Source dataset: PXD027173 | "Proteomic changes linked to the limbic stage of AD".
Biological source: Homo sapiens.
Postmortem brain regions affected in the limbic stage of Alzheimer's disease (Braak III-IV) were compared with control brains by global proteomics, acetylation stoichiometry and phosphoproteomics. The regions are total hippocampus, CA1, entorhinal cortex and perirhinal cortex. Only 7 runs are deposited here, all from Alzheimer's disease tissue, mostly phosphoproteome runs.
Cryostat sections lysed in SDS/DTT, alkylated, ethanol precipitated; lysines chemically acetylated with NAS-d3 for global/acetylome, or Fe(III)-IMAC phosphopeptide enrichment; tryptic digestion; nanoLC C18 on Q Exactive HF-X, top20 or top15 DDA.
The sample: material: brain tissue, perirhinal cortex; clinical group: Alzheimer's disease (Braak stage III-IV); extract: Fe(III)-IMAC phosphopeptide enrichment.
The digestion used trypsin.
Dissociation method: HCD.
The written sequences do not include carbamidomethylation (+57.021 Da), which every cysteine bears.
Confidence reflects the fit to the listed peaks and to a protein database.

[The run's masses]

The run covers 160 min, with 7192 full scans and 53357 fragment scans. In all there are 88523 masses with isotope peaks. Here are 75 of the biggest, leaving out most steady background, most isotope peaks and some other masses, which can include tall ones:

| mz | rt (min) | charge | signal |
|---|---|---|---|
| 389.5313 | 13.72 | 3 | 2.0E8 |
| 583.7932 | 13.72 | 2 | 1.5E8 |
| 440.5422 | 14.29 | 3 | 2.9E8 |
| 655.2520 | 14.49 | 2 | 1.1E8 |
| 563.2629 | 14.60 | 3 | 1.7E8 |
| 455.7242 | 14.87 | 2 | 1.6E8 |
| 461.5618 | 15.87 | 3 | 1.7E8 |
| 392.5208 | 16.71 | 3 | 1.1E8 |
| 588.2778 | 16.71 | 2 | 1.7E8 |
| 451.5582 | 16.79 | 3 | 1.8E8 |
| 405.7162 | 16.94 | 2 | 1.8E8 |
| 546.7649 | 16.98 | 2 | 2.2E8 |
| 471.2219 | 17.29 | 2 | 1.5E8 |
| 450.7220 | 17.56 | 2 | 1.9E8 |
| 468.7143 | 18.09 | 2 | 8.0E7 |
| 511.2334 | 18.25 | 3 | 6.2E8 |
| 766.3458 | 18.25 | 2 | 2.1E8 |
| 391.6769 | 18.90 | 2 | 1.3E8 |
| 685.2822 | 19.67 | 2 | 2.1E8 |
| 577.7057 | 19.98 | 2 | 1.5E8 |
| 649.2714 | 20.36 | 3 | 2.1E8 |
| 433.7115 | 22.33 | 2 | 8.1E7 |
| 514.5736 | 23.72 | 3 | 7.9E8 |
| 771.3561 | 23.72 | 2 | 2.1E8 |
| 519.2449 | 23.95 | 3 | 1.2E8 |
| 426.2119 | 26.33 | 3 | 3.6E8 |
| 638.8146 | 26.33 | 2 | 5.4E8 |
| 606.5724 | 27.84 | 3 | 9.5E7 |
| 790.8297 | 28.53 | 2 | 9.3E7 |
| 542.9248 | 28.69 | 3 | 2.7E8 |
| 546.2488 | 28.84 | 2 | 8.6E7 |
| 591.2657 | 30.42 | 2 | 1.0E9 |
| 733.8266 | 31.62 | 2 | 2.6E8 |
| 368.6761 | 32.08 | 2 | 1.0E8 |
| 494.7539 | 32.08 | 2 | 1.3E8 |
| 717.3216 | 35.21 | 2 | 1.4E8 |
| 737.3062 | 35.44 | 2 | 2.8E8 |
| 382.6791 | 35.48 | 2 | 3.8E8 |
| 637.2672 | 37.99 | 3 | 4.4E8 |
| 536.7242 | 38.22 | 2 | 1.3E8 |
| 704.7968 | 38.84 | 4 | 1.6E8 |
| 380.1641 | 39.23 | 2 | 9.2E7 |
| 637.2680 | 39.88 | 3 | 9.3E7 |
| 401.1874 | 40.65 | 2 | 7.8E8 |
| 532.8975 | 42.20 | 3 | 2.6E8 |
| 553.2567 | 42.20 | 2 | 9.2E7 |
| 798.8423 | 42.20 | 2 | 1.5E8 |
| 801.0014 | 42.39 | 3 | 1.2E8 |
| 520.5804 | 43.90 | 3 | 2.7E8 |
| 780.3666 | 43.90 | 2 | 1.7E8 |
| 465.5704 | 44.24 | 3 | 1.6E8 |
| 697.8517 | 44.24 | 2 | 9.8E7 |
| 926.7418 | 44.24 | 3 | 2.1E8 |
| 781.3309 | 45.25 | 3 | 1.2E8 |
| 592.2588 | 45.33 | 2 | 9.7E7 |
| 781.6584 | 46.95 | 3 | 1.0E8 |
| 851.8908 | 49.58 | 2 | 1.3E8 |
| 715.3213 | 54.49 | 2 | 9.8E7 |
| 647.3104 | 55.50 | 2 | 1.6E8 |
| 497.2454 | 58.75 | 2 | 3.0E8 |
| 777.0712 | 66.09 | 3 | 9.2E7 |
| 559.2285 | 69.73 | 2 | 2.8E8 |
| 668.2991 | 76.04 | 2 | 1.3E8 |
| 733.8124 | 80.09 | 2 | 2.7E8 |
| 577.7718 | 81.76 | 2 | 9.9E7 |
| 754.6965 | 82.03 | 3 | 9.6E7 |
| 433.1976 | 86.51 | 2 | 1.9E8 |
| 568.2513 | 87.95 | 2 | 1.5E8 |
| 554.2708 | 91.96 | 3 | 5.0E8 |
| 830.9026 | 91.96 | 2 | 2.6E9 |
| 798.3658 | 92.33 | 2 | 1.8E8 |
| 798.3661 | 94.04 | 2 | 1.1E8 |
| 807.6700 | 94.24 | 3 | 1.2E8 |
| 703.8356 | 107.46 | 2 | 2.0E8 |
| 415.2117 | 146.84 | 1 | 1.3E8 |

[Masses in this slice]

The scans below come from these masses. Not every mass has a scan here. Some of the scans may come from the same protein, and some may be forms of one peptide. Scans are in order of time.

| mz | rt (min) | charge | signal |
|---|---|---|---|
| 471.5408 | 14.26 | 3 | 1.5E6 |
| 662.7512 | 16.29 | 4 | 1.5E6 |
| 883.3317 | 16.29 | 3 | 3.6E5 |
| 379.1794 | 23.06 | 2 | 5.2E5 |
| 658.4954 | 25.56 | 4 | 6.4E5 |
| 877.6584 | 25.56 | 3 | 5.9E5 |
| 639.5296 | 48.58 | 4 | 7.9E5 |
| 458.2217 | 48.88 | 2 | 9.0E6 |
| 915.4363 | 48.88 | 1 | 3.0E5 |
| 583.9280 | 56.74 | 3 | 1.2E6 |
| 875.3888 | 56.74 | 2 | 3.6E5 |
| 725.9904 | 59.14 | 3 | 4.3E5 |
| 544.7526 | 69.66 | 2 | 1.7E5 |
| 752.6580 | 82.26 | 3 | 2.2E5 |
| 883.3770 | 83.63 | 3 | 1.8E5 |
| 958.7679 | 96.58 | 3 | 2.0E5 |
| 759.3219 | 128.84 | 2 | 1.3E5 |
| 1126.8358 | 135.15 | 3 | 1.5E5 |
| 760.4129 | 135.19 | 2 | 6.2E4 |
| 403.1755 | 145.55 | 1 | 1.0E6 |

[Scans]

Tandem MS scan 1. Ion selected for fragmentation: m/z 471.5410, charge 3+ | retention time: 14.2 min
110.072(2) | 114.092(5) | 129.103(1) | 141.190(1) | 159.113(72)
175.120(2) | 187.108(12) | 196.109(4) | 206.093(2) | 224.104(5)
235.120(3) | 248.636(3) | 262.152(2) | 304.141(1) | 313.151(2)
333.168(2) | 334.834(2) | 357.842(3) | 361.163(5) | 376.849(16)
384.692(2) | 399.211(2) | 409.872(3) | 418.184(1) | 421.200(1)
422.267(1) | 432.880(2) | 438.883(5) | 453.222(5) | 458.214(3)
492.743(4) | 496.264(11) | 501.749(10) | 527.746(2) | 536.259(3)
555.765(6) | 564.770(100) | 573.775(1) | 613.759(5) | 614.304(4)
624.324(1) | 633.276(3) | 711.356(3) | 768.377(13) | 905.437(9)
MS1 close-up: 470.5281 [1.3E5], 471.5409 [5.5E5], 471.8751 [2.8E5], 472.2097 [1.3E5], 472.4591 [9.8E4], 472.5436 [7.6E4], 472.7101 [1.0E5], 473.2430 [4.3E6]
Suggested sequence: SVGS[Phospho]PHGSQPHSR (prob. 0.99)
From: DmX-like protein 2 (DMXL2, Q8TDJ6)
Annotation: 110.072 (imm(H)); 159.113 (a2); 175.120 (y1); 187.108 (b2); 235.120 (internal-PH); 248.636 (y4(2+)); 262.152 (y2); 313.151 (b4-98); 384.692 (y7(2+)); 399.211 (y3); 438.883 (parent-98(3+)); 453.222 (y8(2+)); 492.743 (y9-18(2+)); 496.264 (y4); 501.749 (y9(2+)); 536.259 (y10-98(2+)); 564.770 (y11-98(2+)); 613.759 (y11(2+)); 614.304 (y12-98(2+)); 624.324 (y5); 711.356 (y6); 768.377 (y7); 905.437 (y8)

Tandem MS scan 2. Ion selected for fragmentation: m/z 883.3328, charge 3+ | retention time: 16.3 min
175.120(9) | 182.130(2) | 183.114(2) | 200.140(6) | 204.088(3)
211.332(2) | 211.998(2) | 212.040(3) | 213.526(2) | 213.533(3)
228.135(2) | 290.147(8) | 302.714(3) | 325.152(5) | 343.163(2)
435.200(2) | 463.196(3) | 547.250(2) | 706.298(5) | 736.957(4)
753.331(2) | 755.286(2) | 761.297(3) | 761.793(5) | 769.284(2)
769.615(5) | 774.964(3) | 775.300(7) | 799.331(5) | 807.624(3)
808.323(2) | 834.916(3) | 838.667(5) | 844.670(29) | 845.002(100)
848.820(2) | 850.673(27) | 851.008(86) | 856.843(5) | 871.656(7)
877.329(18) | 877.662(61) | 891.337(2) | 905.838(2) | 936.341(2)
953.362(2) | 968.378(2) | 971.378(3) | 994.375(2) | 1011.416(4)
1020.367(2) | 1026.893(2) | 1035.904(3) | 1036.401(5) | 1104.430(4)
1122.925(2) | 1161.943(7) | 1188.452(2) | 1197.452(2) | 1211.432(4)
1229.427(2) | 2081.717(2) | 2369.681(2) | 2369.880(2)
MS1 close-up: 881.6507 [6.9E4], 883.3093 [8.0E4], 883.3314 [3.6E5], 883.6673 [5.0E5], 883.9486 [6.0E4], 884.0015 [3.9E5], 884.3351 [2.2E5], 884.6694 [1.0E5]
Suggested sequence: QVDHENDDADREDEEHS[Phospho]QEDR (prob. 0.99)
From: DmX-like protein 2 (DMXL2, Q8TDJ6)
Annotation: 175.120 (y1); 200.140 (a2); 228.135 (b2); 290.147 (y2); 325.152 (b3-18); 343.163 (b3); 463.196 (b4-17); 547.250 (y4); 706.298 (y11-98(2+)); 753.331 (y6-98); 755.286 (y11(2+)); 761.297 (b13-18(2+)); 761.793 (b13-17(2+)); 769.284 (y18(3+)); 799.331 (y13-98(2+)); 807.624 (y19(3+)); 850.673 (parent-98(3+)); 856.843 (y14-98(2+)); 877.329 (parent-18(3+)); 877.662 (parent-17(3+)); 905.838 (y14(2+)); 936.341 (b8-17); 953.362 (b8); 971.378 (y16-98(2+)); 1011.416 (y8-98); 1020.367 (y16(2+)); 1035.904 (y17-98(2+)); 1036.401 (y17-98(2+) M+1); 1104.430 (y18-98(2+)); 1161.943 (y19-98(2+)); 1188.452 (b20-98(2+))

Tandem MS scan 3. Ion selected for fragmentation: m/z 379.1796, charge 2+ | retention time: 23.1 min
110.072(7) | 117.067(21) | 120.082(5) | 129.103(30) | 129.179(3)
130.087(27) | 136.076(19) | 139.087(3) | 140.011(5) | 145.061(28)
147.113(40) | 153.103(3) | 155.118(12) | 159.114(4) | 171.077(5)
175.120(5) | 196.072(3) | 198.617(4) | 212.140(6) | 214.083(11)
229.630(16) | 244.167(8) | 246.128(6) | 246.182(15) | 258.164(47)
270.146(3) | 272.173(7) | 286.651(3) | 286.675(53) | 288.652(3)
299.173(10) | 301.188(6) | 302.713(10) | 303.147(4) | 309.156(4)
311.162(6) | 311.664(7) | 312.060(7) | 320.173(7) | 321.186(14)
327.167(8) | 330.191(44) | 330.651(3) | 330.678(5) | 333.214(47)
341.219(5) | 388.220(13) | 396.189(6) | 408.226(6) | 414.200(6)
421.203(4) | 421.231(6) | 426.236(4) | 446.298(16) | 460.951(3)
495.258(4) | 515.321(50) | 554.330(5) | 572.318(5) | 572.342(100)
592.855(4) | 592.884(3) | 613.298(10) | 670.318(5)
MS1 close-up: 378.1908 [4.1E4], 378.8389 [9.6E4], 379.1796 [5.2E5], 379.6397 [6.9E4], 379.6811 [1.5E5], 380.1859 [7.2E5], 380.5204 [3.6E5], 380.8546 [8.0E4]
Suggested sequence: SGS[Phospho]ISVK (prob. 0.99)
From: Arginine/serine-rich protein PNISR (PNISR, Q8TF01)
Annotation: 117.067 (a2); 129.103 (y1-18); 130.087 (y1-17); 145.061 (b2); 147.113 (y1); 214.083 (b3-98); 246.182 (y2); 258.164 (y5-98(2+)); 286.675 (y6-98(2+)); 312.060 (b3); 327.167 (b4-98); 330.191 (parent-98(2+)); 333.214 (y3); 414.200 (b5-98); 446.298 (y4); 515.321 (y5-98); 572.342 (y6-98); 613.298 (y5); 670.318 (y6)

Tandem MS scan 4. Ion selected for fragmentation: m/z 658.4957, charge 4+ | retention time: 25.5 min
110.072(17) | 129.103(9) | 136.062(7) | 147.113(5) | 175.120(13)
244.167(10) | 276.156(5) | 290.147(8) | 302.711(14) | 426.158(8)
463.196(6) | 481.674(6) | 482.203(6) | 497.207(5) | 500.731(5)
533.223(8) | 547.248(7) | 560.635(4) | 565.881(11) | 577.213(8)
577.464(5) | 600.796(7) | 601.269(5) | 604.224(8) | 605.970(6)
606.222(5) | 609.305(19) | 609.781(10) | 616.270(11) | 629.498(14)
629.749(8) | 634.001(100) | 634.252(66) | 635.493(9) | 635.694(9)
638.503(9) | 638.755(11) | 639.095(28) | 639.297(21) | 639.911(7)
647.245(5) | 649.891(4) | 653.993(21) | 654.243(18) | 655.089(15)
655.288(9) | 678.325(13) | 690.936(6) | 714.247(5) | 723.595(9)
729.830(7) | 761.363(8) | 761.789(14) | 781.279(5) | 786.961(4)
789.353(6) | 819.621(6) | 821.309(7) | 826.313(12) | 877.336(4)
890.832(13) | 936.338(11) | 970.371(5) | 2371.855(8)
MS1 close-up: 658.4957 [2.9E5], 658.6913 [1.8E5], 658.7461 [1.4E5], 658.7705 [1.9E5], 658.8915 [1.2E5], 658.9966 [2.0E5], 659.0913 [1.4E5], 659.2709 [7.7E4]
Against scan 2, this peptide measures about 17.02 Da lighter. The peaks in common include that scan's y1, y2 and y4. Shifted by that mass: that scan's b8 to 936.338.
Suggested sequence: [Gln->pyro-Glu]-QVDHENDDADREDEEHS[Phospho]QEDR (prob. 0.99)
From: DmX-like protein 2 (DMXL2, Q8TDJ6)
Annotation: 110.072 (imm(H)); 175.120 (y1); 290.147 (y2); 426.158 (y6(2+)); 463.196 (b4); 481.674 (y7-18(2+)); 547.248 (y4); 565.881 (y13(3+)); 577.213 (y18(4+)); 577.464 (y18(4+) M+1); 604.224 (y14(3+)); 605.970 (y19(4+)); 606.222 (y19(4+) M+1); 616.270 (y5-98); 634.001 (parent-98(4+)); 634.252 (parent-98(4+) M+1); 639.911 (b16(3+)); 653.993 (parent-18(4+)); 654.243 (parent-17(4+)); 714.247 (y5); 723.595 (y17(3+)); 761.789 (b13(2+)); 781.279 (b19(3+)); 819.621 (b20(3+)); 821.309 (b7); 826.313 (b14(2+)); 890.832 (b15(2+)); 936.338 (b8)

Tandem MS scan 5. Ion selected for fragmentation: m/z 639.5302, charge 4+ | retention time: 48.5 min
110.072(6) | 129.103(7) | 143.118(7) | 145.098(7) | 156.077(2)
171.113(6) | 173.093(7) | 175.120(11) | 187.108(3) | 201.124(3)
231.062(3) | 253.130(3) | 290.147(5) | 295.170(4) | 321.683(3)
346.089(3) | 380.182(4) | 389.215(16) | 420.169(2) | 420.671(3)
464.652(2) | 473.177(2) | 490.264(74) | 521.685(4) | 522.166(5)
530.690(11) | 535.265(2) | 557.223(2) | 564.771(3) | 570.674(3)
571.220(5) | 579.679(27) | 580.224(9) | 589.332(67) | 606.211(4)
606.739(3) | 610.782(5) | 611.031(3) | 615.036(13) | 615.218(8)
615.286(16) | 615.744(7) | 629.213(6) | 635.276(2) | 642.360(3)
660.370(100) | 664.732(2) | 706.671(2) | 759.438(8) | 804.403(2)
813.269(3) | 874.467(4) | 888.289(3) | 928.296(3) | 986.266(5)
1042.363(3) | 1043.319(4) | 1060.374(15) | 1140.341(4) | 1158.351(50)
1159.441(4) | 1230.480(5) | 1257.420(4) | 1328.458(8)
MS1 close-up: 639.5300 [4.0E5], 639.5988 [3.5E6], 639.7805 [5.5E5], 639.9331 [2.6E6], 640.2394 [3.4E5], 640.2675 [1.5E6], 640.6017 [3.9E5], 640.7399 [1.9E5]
Suggested sequence: unknown

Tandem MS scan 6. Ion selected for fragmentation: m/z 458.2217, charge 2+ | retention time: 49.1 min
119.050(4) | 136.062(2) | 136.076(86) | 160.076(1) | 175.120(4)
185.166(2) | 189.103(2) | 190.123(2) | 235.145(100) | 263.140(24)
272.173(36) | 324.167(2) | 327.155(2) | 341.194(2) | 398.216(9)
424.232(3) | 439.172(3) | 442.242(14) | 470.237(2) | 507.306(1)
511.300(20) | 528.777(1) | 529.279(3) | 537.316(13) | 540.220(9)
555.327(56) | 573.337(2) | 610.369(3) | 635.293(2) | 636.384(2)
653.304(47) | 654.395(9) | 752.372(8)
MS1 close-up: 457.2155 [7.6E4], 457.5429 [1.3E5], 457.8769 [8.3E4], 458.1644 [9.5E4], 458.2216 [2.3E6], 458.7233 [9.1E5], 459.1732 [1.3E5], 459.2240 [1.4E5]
Suggested sequence: YVLTS[Phospho]PR (prob. 0.99)
From: Coiled-coil domain-containing protein 177 (CCDC177, Q9NQR7)
Annotation: 136.076 (imm(Y)); 175.120 (y1); 235.145 (a2); 263.140 (b2); 272.173 (y2); 327.155 (y5(2+)); 341.194 (y3-98); 439.172 (y3); 442.242 (y4-98); 540.220 (y4); 555.327 (y5-98); 635.293 (y5-18); 653.304 (y5); 654.395 (y6-98); 752.372 (y6)

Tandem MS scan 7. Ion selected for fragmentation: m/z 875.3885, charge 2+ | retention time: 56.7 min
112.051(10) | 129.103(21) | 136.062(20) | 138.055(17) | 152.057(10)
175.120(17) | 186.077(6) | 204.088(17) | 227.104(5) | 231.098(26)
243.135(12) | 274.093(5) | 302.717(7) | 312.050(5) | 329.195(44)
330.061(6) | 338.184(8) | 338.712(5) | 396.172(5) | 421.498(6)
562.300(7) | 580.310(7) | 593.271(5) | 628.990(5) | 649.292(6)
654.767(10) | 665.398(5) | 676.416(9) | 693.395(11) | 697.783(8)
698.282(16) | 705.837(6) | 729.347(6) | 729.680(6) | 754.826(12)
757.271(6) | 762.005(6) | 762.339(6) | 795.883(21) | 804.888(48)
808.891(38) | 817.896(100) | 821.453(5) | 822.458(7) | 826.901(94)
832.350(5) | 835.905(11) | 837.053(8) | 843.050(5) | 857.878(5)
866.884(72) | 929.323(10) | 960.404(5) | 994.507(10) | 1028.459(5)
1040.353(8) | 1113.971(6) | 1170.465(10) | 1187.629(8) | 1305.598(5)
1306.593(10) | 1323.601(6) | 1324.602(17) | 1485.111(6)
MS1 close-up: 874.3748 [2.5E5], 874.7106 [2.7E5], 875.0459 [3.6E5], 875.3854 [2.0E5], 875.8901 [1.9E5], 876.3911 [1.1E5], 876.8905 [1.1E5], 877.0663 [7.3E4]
Suggested sequence: EILSHLQGDCTS[Phospho]PGR (prob. 0.95)
From: Sialidase-3 (NEU3, Q9UQ49)
Annotation: 175.120 (y1); 243.135 (b2); 329.195 (y3); 338.184 (internal-LSH); 562.300 (b5-18); 580.310 (b5); 665.398 (a6); 693.395 (b6); 697.783 (y12(2+)); 757.271 (y6); 821.453 (b7); 929.323 (y8); 1040.353 (y9-17); 1170.465 (y10); 1323.601 (b12-98)

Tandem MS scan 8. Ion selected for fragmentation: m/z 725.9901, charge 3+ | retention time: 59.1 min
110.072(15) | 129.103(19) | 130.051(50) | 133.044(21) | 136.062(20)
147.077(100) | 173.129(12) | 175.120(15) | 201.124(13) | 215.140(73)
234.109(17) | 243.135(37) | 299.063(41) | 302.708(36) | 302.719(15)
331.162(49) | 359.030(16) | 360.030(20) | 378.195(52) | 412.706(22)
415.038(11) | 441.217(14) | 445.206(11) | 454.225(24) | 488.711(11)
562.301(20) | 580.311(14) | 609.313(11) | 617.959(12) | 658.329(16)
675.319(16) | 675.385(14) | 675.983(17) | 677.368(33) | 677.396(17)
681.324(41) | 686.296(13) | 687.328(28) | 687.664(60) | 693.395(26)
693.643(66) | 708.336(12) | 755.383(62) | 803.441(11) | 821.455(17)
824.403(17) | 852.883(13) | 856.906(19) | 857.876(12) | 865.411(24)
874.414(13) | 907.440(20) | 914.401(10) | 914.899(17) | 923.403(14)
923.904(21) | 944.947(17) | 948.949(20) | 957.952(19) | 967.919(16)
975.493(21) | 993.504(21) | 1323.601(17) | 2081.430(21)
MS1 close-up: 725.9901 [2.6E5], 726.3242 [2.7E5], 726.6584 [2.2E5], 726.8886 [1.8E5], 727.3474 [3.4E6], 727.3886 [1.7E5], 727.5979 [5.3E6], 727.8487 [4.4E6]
Compared with scan 7, the neutral mass is about 426.19 Da heavier. Recurring here: that scan's b2, b5, b6 and b7. Shifted by that mass: scan 7's y3 to 755.383 (y7 here).
Suggested sequence: EILSHLQGDCTS[Phospho]PGRNPSQ (prob. 0.98)
From: Sialidase-3 (NEU3, Q9UQ49)
Annotation: 110.072 (imm(H)); 130.051 (y1-17); 133.044 (imm(C(cam))); 147.077 (y1); 173.129 (internal-LS-28); 201.124 (internal-LS); 215.140 (a2); 234.109 (y2); 243.135 (b2); 331.162 (y3); 378.195 (y7(2+)); 412.706 (y8-98(2+)); 445.206 (y4); 562.301 (b5-18); 580.311 (b5); 609.313 (internal-PGRNPS); 658.329 (y6); 675.385 (b6-18); 693.395 (b6); 755.383 (y7); 803.441 (b7-18); 821.455 (b7); 824.403 (y8-98); 857.876 (b15-17(2+)); 874.414 (b16-98(2+)); 914.401 (b16-18(2+)); 914.899 (b16-17(2+)); 923.403 (b16(2+)); 923.904 (b16(2+) M+1); 975.493 (b9-18); 993.504 (b9); 1323.601 (b12-98)

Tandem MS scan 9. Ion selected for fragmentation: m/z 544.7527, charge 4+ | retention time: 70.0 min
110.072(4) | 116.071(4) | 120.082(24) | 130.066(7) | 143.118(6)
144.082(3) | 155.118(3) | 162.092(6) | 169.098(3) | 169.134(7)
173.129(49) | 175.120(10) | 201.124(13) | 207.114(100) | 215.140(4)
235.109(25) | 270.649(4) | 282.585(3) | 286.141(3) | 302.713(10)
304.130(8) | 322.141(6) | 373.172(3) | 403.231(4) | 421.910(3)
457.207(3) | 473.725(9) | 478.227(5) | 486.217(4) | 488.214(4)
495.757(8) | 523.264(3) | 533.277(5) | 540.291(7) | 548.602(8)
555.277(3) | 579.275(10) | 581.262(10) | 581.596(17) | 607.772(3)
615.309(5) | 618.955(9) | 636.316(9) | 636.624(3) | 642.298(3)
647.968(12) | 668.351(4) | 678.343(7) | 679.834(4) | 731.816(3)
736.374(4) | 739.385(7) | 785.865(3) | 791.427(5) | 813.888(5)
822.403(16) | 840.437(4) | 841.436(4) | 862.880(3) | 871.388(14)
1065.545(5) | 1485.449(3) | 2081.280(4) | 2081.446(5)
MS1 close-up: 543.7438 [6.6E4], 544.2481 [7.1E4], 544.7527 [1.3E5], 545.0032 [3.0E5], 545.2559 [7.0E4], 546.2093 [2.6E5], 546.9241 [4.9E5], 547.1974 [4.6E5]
Suggested sequence: SFSLGDLSHS[Phospho]PQTAQHVER (prob. 0.95)
From: Coiled-coil domain-containing protein 177 (CCDC177, Q9NQR7)
Annotation: 110.072 (imm(H)); 120.082 (imm(F)); 173.129 (internal-SL-28); 175.120 (y1); 201.124 (internal-SL); 207.114 (a2); 235.109 (b2); 270.649 (y4(2+)); 286.141 (internal-LGD); 304.130 (b3-18); 322.141 (b3); 373.172 (internal-SLGD); 403.231 (y3); 457.207 (y11(3+)); 486.217 (y12(3+)); 523.264 (y4-17); 533.277 (y9(2+)); 540.291 (y4); 581.262 (y15(3+)); 581.596 (y15(3+) M+1); 607.772 (y10-18(2+)); 618.955 (y16(3+)); 636.316 (y11-98(2+)); 647.968 (y17(3+)); 668.351 (y5); 679.834 (y12-98(2+)); 736.374 (y13-98(2+)); 739.385 (y6); 822.403 (y15-98(2+)); 840.437 (y7); 841.436 (y7 M+1); 862.880 (y15-17(2+)); 871.388 (y15(2+)); 1065.545 (y9)

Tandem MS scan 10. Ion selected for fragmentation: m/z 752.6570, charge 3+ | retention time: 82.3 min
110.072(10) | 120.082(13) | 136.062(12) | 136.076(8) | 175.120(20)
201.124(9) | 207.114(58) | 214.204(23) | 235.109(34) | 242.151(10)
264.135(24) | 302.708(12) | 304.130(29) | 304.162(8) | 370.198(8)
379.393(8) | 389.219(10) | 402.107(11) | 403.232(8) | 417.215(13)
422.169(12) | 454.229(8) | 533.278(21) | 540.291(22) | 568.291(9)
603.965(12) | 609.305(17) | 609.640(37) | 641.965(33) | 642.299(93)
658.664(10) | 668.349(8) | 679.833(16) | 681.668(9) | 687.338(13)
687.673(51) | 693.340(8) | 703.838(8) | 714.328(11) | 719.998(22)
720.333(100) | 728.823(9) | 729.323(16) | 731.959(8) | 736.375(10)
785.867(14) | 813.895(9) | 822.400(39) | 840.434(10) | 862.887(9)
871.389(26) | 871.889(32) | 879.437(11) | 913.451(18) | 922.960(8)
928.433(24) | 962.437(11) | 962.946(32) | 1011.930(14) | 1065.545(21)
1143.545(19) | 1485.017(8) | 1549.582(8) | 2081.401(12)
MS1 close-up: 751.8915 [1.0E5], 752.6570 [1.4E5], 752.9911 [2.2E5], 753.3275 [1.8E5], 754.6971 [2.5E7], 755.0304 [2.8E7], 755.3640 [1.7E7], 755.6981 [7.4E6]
Compared with scan 9, the neutral mass is about 79.97 Da heavier. Recurring here: scan 9's y1, y3, y4, y5, y7, y9, y9(2+) and y15(2+). Moved by the same mass: that scan's b3 to 402.107.
Suggested sequence: SFS[Phospho]LGDLSHS[Phospho]PQTAQHVER (prob. 0.65); alternatively SFS[Phospho]LGDLS[Phospho]HSPQTAQHVER (prob. 0.30)
Positional isomers that this scan does not fully resolve.
From: Coiled-coil domain-containing protein 177 (CCDC177, Q9NQR7)
Annotation under the best match: 110.072 (imm(H)); 120.082 (imm(F)); 175.120 (y1); 207.114 (a2); 235.109 (b2); 304.130 (b3-98); 304.162 (y2); 370.198 (y6(2+)); 402.107 (b3); 403.232 (y3); 417.215 (b4-98); 533.278 (y9(2+)); 540.291 (y4); 668.349 (y5); 679.833 (y12-98(2+)); 719.998 (parent-98(3+)); 728.823 (y12(2+)); 729.323 (y12(2+) M+1); 736.375 (y13-98(2+)); 822.400 (y15-98(2+)); 840.434 (y7); 871.389 (y15(2+)); 871.889 (y15(2+) M+1); 962.437 (y17-98(2+)); 1065.545 (y9)

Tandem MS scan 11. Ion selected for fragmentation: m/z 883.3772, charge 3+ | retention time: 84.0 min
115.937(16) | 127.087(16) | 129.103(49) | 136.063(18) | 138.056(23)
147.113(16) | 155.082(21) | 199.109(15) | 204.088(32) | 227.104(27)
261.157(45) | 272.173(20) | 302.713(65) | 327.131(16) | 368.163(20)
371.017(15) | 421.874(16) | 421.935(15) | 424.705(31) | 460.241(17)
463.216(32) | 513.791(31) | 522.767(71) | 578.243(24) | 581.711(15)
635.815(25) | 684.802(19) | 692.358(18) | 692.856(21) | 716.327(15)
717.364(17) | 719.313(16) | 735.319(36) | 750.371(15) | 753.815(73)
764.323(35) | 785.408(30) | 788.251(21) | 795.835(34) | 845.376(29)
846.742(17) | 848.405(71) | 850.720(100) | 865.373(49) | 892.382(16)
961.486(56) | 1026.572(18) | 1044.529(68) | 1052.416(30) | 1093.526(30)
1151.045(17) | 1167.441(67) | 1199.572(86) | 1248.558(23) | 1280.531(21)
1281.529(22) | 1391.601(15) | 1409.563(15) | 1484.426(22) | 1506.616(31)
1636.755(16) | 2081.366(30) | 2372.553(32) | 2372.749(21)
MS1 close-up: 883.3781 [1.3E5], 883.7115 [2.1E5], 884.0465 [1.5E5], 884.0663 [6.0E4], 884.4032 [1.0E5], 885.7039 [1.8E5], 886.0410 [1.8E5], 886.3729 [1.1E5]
Suggested sequence: TSSHHNALLT[Phospho]PELDCQWDSDNK (prob. 0.99)
From: DmX-like protein 2 (DMXL2, Q8TDJ6)
Annotation: 129.103 (y1-18); 147.113 (y1); 199.109 (internal-PE-28); 227.104 (internal-PE); 261.157 (y2); 368.163 (b7(2+)); 424.705 (b8(2+)); 463.216 (y4); 522.767 (b10-98(2+)); 578.243 (y5); 635.815 (b12-98(2+)); 684.802 (b12(2+)); 692.358 (b13-98(2+)); 692.856 (b13-98(2+) M+1); 735.319 (b7); 753.815 (y12(2+)); 764.323 (y6); 848.405 (b8); 850.720 (parent-98(3+)); 892.382 (y7); 961.486 (b9); 1044.529 (b10-98); 1052.416 (y8); 1167.441 (y9); 1280.531 (y10); 1281.529 (y10 M+1); 1409.563 (y11); 1506.616 (y12)

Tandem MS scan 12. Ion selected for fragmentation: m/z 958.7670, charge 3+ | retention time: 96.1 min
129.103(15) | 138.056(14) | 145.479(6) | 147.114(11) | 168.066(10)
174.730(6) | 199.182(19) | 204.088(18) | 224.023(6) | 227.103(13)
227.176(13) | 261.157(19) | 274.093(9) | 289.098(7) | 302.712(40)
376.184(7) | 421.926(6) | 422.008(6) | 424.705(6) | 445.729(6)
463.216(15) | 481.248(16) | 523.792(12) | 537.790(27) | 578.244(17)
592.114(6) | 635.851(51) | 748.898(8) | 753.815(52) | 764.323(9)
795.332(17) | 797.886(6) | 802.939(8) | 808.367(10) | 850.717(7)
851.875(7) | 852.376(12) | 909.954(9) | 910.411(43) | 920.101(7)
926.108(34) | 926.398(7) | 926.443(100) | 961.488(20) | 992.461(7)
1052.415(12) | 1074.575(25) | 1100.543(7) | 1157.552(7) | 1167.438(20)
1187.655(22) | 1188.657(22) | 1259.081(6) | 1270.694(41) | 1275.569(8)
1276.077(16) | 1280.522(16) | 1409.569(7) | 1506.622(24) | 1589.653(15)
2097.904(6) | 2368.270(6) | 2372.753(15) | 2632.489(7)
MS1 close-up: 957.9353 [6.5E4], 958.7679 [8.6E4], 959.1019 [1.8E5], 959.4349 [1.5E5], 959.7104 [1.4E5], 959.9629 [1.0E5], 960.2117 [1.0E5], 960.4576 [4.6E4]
Against scan 11, this peptide measures about 226.17 Da heavier. Shared peaks include that scan's y5, y6, y8, y9, y10, y11, y12 and y12(2+). Moved by the same mass, divided by the ion's charge: scan 11's b7 to 961.488 (b9 here), b7(2+) to 481.248 (b9(2+) here), b8 to 1074.575 (b10 here), b8(2+) to 537.790 (b10(2+) here), b9 to 1187.655 (b11 here).
Suggested sequence: LLTSSHHNALLT[Phospho]PELDCQWDSDNK (prob. 0.99)
From: DmX-like protein 2 (DMXL2, Q8TDJ6)
Annotation: 129.103 (y1-18); 147.114 (y1); 199.182 (a2); 227.103 (internal-PE); 227.176 (b2); 261.157 (y2); 289.098 (internal-CQ); 376.184 (y3); 445.729 (b8(2+)); 463.216 (y4); 481.248 (b9(2+)); 537.790 (b10(2+)); 578.244 (y5); 635.851 (b12-98(2+)); 748.898 (b14-98(2+)); 753.815 (y12(2+)); 764.323 (y6); 795.332 (y13-98(2+)); 797.886 (b14(2+)); 851.875 (y14-98(2+)); 852.376 (y14-98(2+) M+1); 926.108 (parent-98(3+)); 926.443 (parent-98(3+) M+1); 961.488 (b9); 1052.415 (y8); 1074.575 (b10); 1157.552 (b20-98(2+)); 1167.438 (y9); 1187.655 (b11); 1188.657 (b11 M+1); 1270.694 (b12-98); 1275.569 (y22-98(2+)); 1276.077 (y22-98(2+) M+1); 1280.522 (y10); 1409.569 (y11); 1506.622 (y12); 1589.653 (y13-98)

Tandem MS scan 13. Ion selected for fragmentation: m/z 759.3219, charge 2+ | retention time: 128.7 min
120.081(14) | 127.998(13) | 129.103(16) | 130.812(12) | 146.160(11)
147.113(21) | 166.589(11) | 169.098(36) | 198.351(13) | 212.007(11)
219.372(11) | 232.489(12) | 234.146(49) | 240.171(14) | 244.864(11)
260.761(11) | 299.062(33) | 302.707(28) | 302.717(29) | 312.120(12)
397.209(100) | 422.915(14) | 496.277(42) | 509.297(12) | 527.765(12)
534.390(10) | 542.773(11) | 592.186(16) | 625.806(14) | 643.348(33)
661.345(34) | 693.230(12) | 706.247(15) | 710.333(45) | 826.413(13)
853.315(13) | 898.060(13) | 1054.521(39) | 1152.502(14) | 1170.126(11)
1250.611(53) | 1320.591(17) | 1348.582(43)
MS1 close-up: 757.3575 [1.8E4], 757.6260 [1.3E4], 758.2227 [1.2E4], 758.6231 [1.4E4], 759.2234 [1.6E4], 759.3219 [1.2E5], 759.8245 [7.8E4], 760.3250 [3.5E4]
Suggested sequence: VS[Phospho]VDS[Phospho]NLFVYSK (prob. 0.99)
From: DmX-like protein 2 (DMXL2, Q8TDJ6)
Annotation: 120.081 (imm(F)); 129.103 (y1-18); 147.113 (y1); 169.098 (b2-98); 234.146 (y2); 397.209 (y3); 496.277 (y4); 527.765 (y9-98(2+)); 643.348 (y5); 710.333 (parent-98(2+)); 1054.521 (y9-98); 1152.502 (y9); 1320.591 (y11-98)

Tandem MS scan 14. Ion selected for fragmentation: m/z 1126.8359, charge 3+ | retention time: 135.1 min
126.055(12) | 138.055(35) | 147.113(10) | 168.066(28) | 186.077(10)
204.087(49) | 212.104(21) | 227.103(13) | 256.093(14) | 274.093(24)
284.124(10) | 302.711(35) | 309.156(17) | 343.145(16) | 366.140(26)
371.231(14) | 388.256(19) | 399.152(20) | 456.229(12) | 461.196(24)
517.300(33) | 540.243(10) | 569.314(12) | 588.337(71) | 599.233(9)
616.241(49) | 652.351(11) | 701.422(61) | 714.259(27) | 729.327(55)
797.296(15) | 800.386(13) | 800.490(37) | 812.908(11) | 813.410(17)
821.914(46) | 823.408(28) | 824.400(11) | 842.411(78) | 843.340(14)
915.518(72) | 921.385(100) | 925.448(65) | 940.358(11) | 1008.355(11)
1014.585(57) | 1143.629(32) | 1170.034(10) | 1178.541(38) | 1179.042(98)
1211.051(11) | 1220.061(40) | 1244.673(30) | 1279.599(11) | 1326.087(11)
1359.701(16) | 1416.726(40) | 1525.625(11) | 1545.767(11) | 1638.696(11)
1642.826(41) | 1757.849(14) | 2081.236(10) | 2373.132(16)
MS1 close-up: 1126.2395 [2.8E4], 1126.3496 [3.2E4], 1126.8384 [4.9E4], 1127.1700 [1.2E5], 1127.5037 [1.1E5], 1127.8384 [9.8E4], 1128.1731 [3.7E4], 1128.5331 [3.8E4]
Suggested sequence: ASDPNMLLT[Phospho]PQEEDDPEGDTEVDVIAEQLK (prob. 0.99)
From: DmX-like protein 2 (DMXL2, Q8TDJ6)
Annotation: 147.113 (y1); 212.104 (internal-PN); 227.103 (internal-PE); 256.093 (b3-18); 284.124 (internal-PEG); 343.145 (internal-PNM); 371.231 (y3-17); 388.256 (y3); 399.152 (internal-DPEG); 456.229 (internal-PNML); 517.300 (y4); 569.314 (internal-PNMLL); 588.337 (y5); 599.233 (internal-PQEED); 616.241 (b6); 701.422 (y6); 714.259 (internal-PQEEDD); 729.327 (b7); 800.490 (y7); 812.908 (y15-18(2+)); 813.410 (y15-18(2+) M+1); 821.914 (y15(2+)); 824.400 (b8-18); 842.411 (b8); 915.518 (y8); 925.448 (b9-98); 1014.585 (y9); 1143.629 (y10); 1170.034 (y21-17(2+)); 1178.541 (y21(2+)); 1179.042 (y21(2+) M+1); 1220.061 (y22-98(2+)); 1244.673 (y11); 1279.599 (b12-98); 1359.701 (y12); 1416.726 (y13); 1545.767 (y14); 1638.696 (b15-98); 1642.826 (y15); 1757.849 (y16)

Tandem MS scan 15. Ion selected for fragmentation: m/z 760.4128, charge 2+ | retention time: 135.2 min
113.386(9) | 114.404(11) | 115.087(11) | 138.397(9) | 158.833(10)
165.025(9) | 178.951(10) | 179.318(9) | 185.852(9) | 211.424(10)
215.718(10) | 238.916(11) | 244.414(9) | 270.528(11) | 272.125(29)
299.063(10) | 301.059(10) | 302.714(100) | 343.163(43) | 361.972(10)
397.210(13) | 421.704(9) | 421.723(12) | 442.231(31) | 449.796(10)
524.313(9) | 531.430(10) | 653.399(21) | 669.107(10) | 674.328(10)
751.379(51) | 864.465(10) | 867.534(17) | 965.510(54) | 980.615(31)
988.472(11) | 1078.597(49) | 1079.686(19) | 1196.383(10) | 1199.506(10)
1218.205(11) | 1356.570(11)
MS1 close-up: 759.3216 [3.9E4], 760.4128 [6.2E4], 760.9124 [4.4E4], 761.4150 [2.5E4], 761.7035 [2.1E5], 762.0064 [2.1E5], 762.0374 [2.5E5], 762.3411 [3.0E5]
Suggested sequence: DGVAVITLPLGGS[Phospho]IK (prob. 0.90)
From: DmX-like protein 2 (DMXL2, Q8TDJ6)
Annotation: 272.125 (b3); 343.163 (b4); 442.231 (b5); 653.399 (y7-98); 751.379 (y7); 864.465 (y8); 867.534 (y9-98); 965.510 (y9); 980.615 (y10-98); 1078.597 (y10); 1079.686 (y11-98)

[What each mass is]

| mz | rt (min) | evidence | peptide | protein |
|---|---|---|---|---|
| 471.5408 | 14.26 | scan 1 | SVGS[Phospho]PHGSQPHSR | DMXL2 |
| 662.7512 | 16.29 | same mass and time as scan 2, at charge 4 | QVDHENDDADREDEEHS[Phospho]QEDR | DMXL2 |
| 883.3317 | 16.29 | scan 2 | QVDHENDDADREDEEHS[Phospho]QEDR | DMXL2 |
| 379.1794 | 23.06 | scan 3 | SGS[Phospho]ISVK | PNISR |
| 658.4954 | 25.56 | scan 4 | [Gln->pyro-Glu]-QVDHENDDADREDEEHS[Phospho]QEDR | DMXL2 |
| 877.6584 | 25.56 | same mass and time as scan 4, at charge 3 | [Gln->pyro-Glu]-QVDHENDDADREDEEHS[Phospho]QEDR | DMXL2 |
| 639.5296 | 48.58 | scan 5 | unassigned | - |
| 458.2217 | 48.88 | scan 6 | YVLTS[Phospho]PR | CCDC177 |
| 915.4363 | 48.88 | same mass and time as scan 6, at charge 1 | YVLTS[Phospho]PR | CCDC177 |
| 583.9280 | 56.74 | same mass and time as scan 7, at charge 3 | EILSHLQGDCTS[Phospho]PGR | NEU3 |
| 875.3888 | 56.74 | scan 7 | EILSHLQGDCTS[Phospho]PGR | NEU3 |
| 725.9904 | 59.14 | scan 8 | EILSHLQGDCTS[Phospho]PGRNPSQ | NEU3 |
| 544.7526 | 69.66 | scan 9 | SFSLGDLSHS[Phospho]PQTAQHVER | CCDC177 |
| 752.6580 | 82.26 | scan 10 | SFS[Phospho]LGDLSHS[Phospho]PQTAQHVER (site uncertain) | CCDC177 |
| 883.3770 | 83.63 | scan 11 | TSSHHNALLT[Phospho]PELDCQWDSDNK | DMXL2 |
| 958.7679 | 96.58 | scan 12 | LLTSSHHNALLT[Phospho]PELDCQWDSDNK | DMXL2 |
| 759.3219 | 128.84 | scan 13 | VS[Phospho]VDS[Phospho]NLFVYSK | DMXL2 |
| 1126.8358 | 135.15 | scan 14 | ASDPNMLLT[Phospho]PQEEDDPEGDTEVDVIAEQLK | DMXL2 |
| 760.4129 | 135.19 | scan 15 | DGVAVITLPLGGS[Phospho]IK | DMXL2 |
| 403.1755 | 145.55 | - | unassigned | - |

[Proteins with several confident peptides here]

- Scans 1, 2, 4, 11, 12, 13, 14 and 15: 7 peptides of DmX-like protein 2 (DMXL2, Q8TDJ6). These scans cover residues 418-438, 585-597, 665-688, 1139-1150, 1209-1223 and 2014-2043 of its 3036 residues.
- Scans 6, 9 and 10: 2 peptides of Coiled-coil domain-containing protein 177 (CCDC177, Q9NQR7). These scans cover residues 89-95 and 302-320 of its 707 residues.
- Scans 7 and 8: 2 peptides of Sialidase-3 (NEU3, Q9UQ49). These scans cover residues 406-424 of its 428 residues.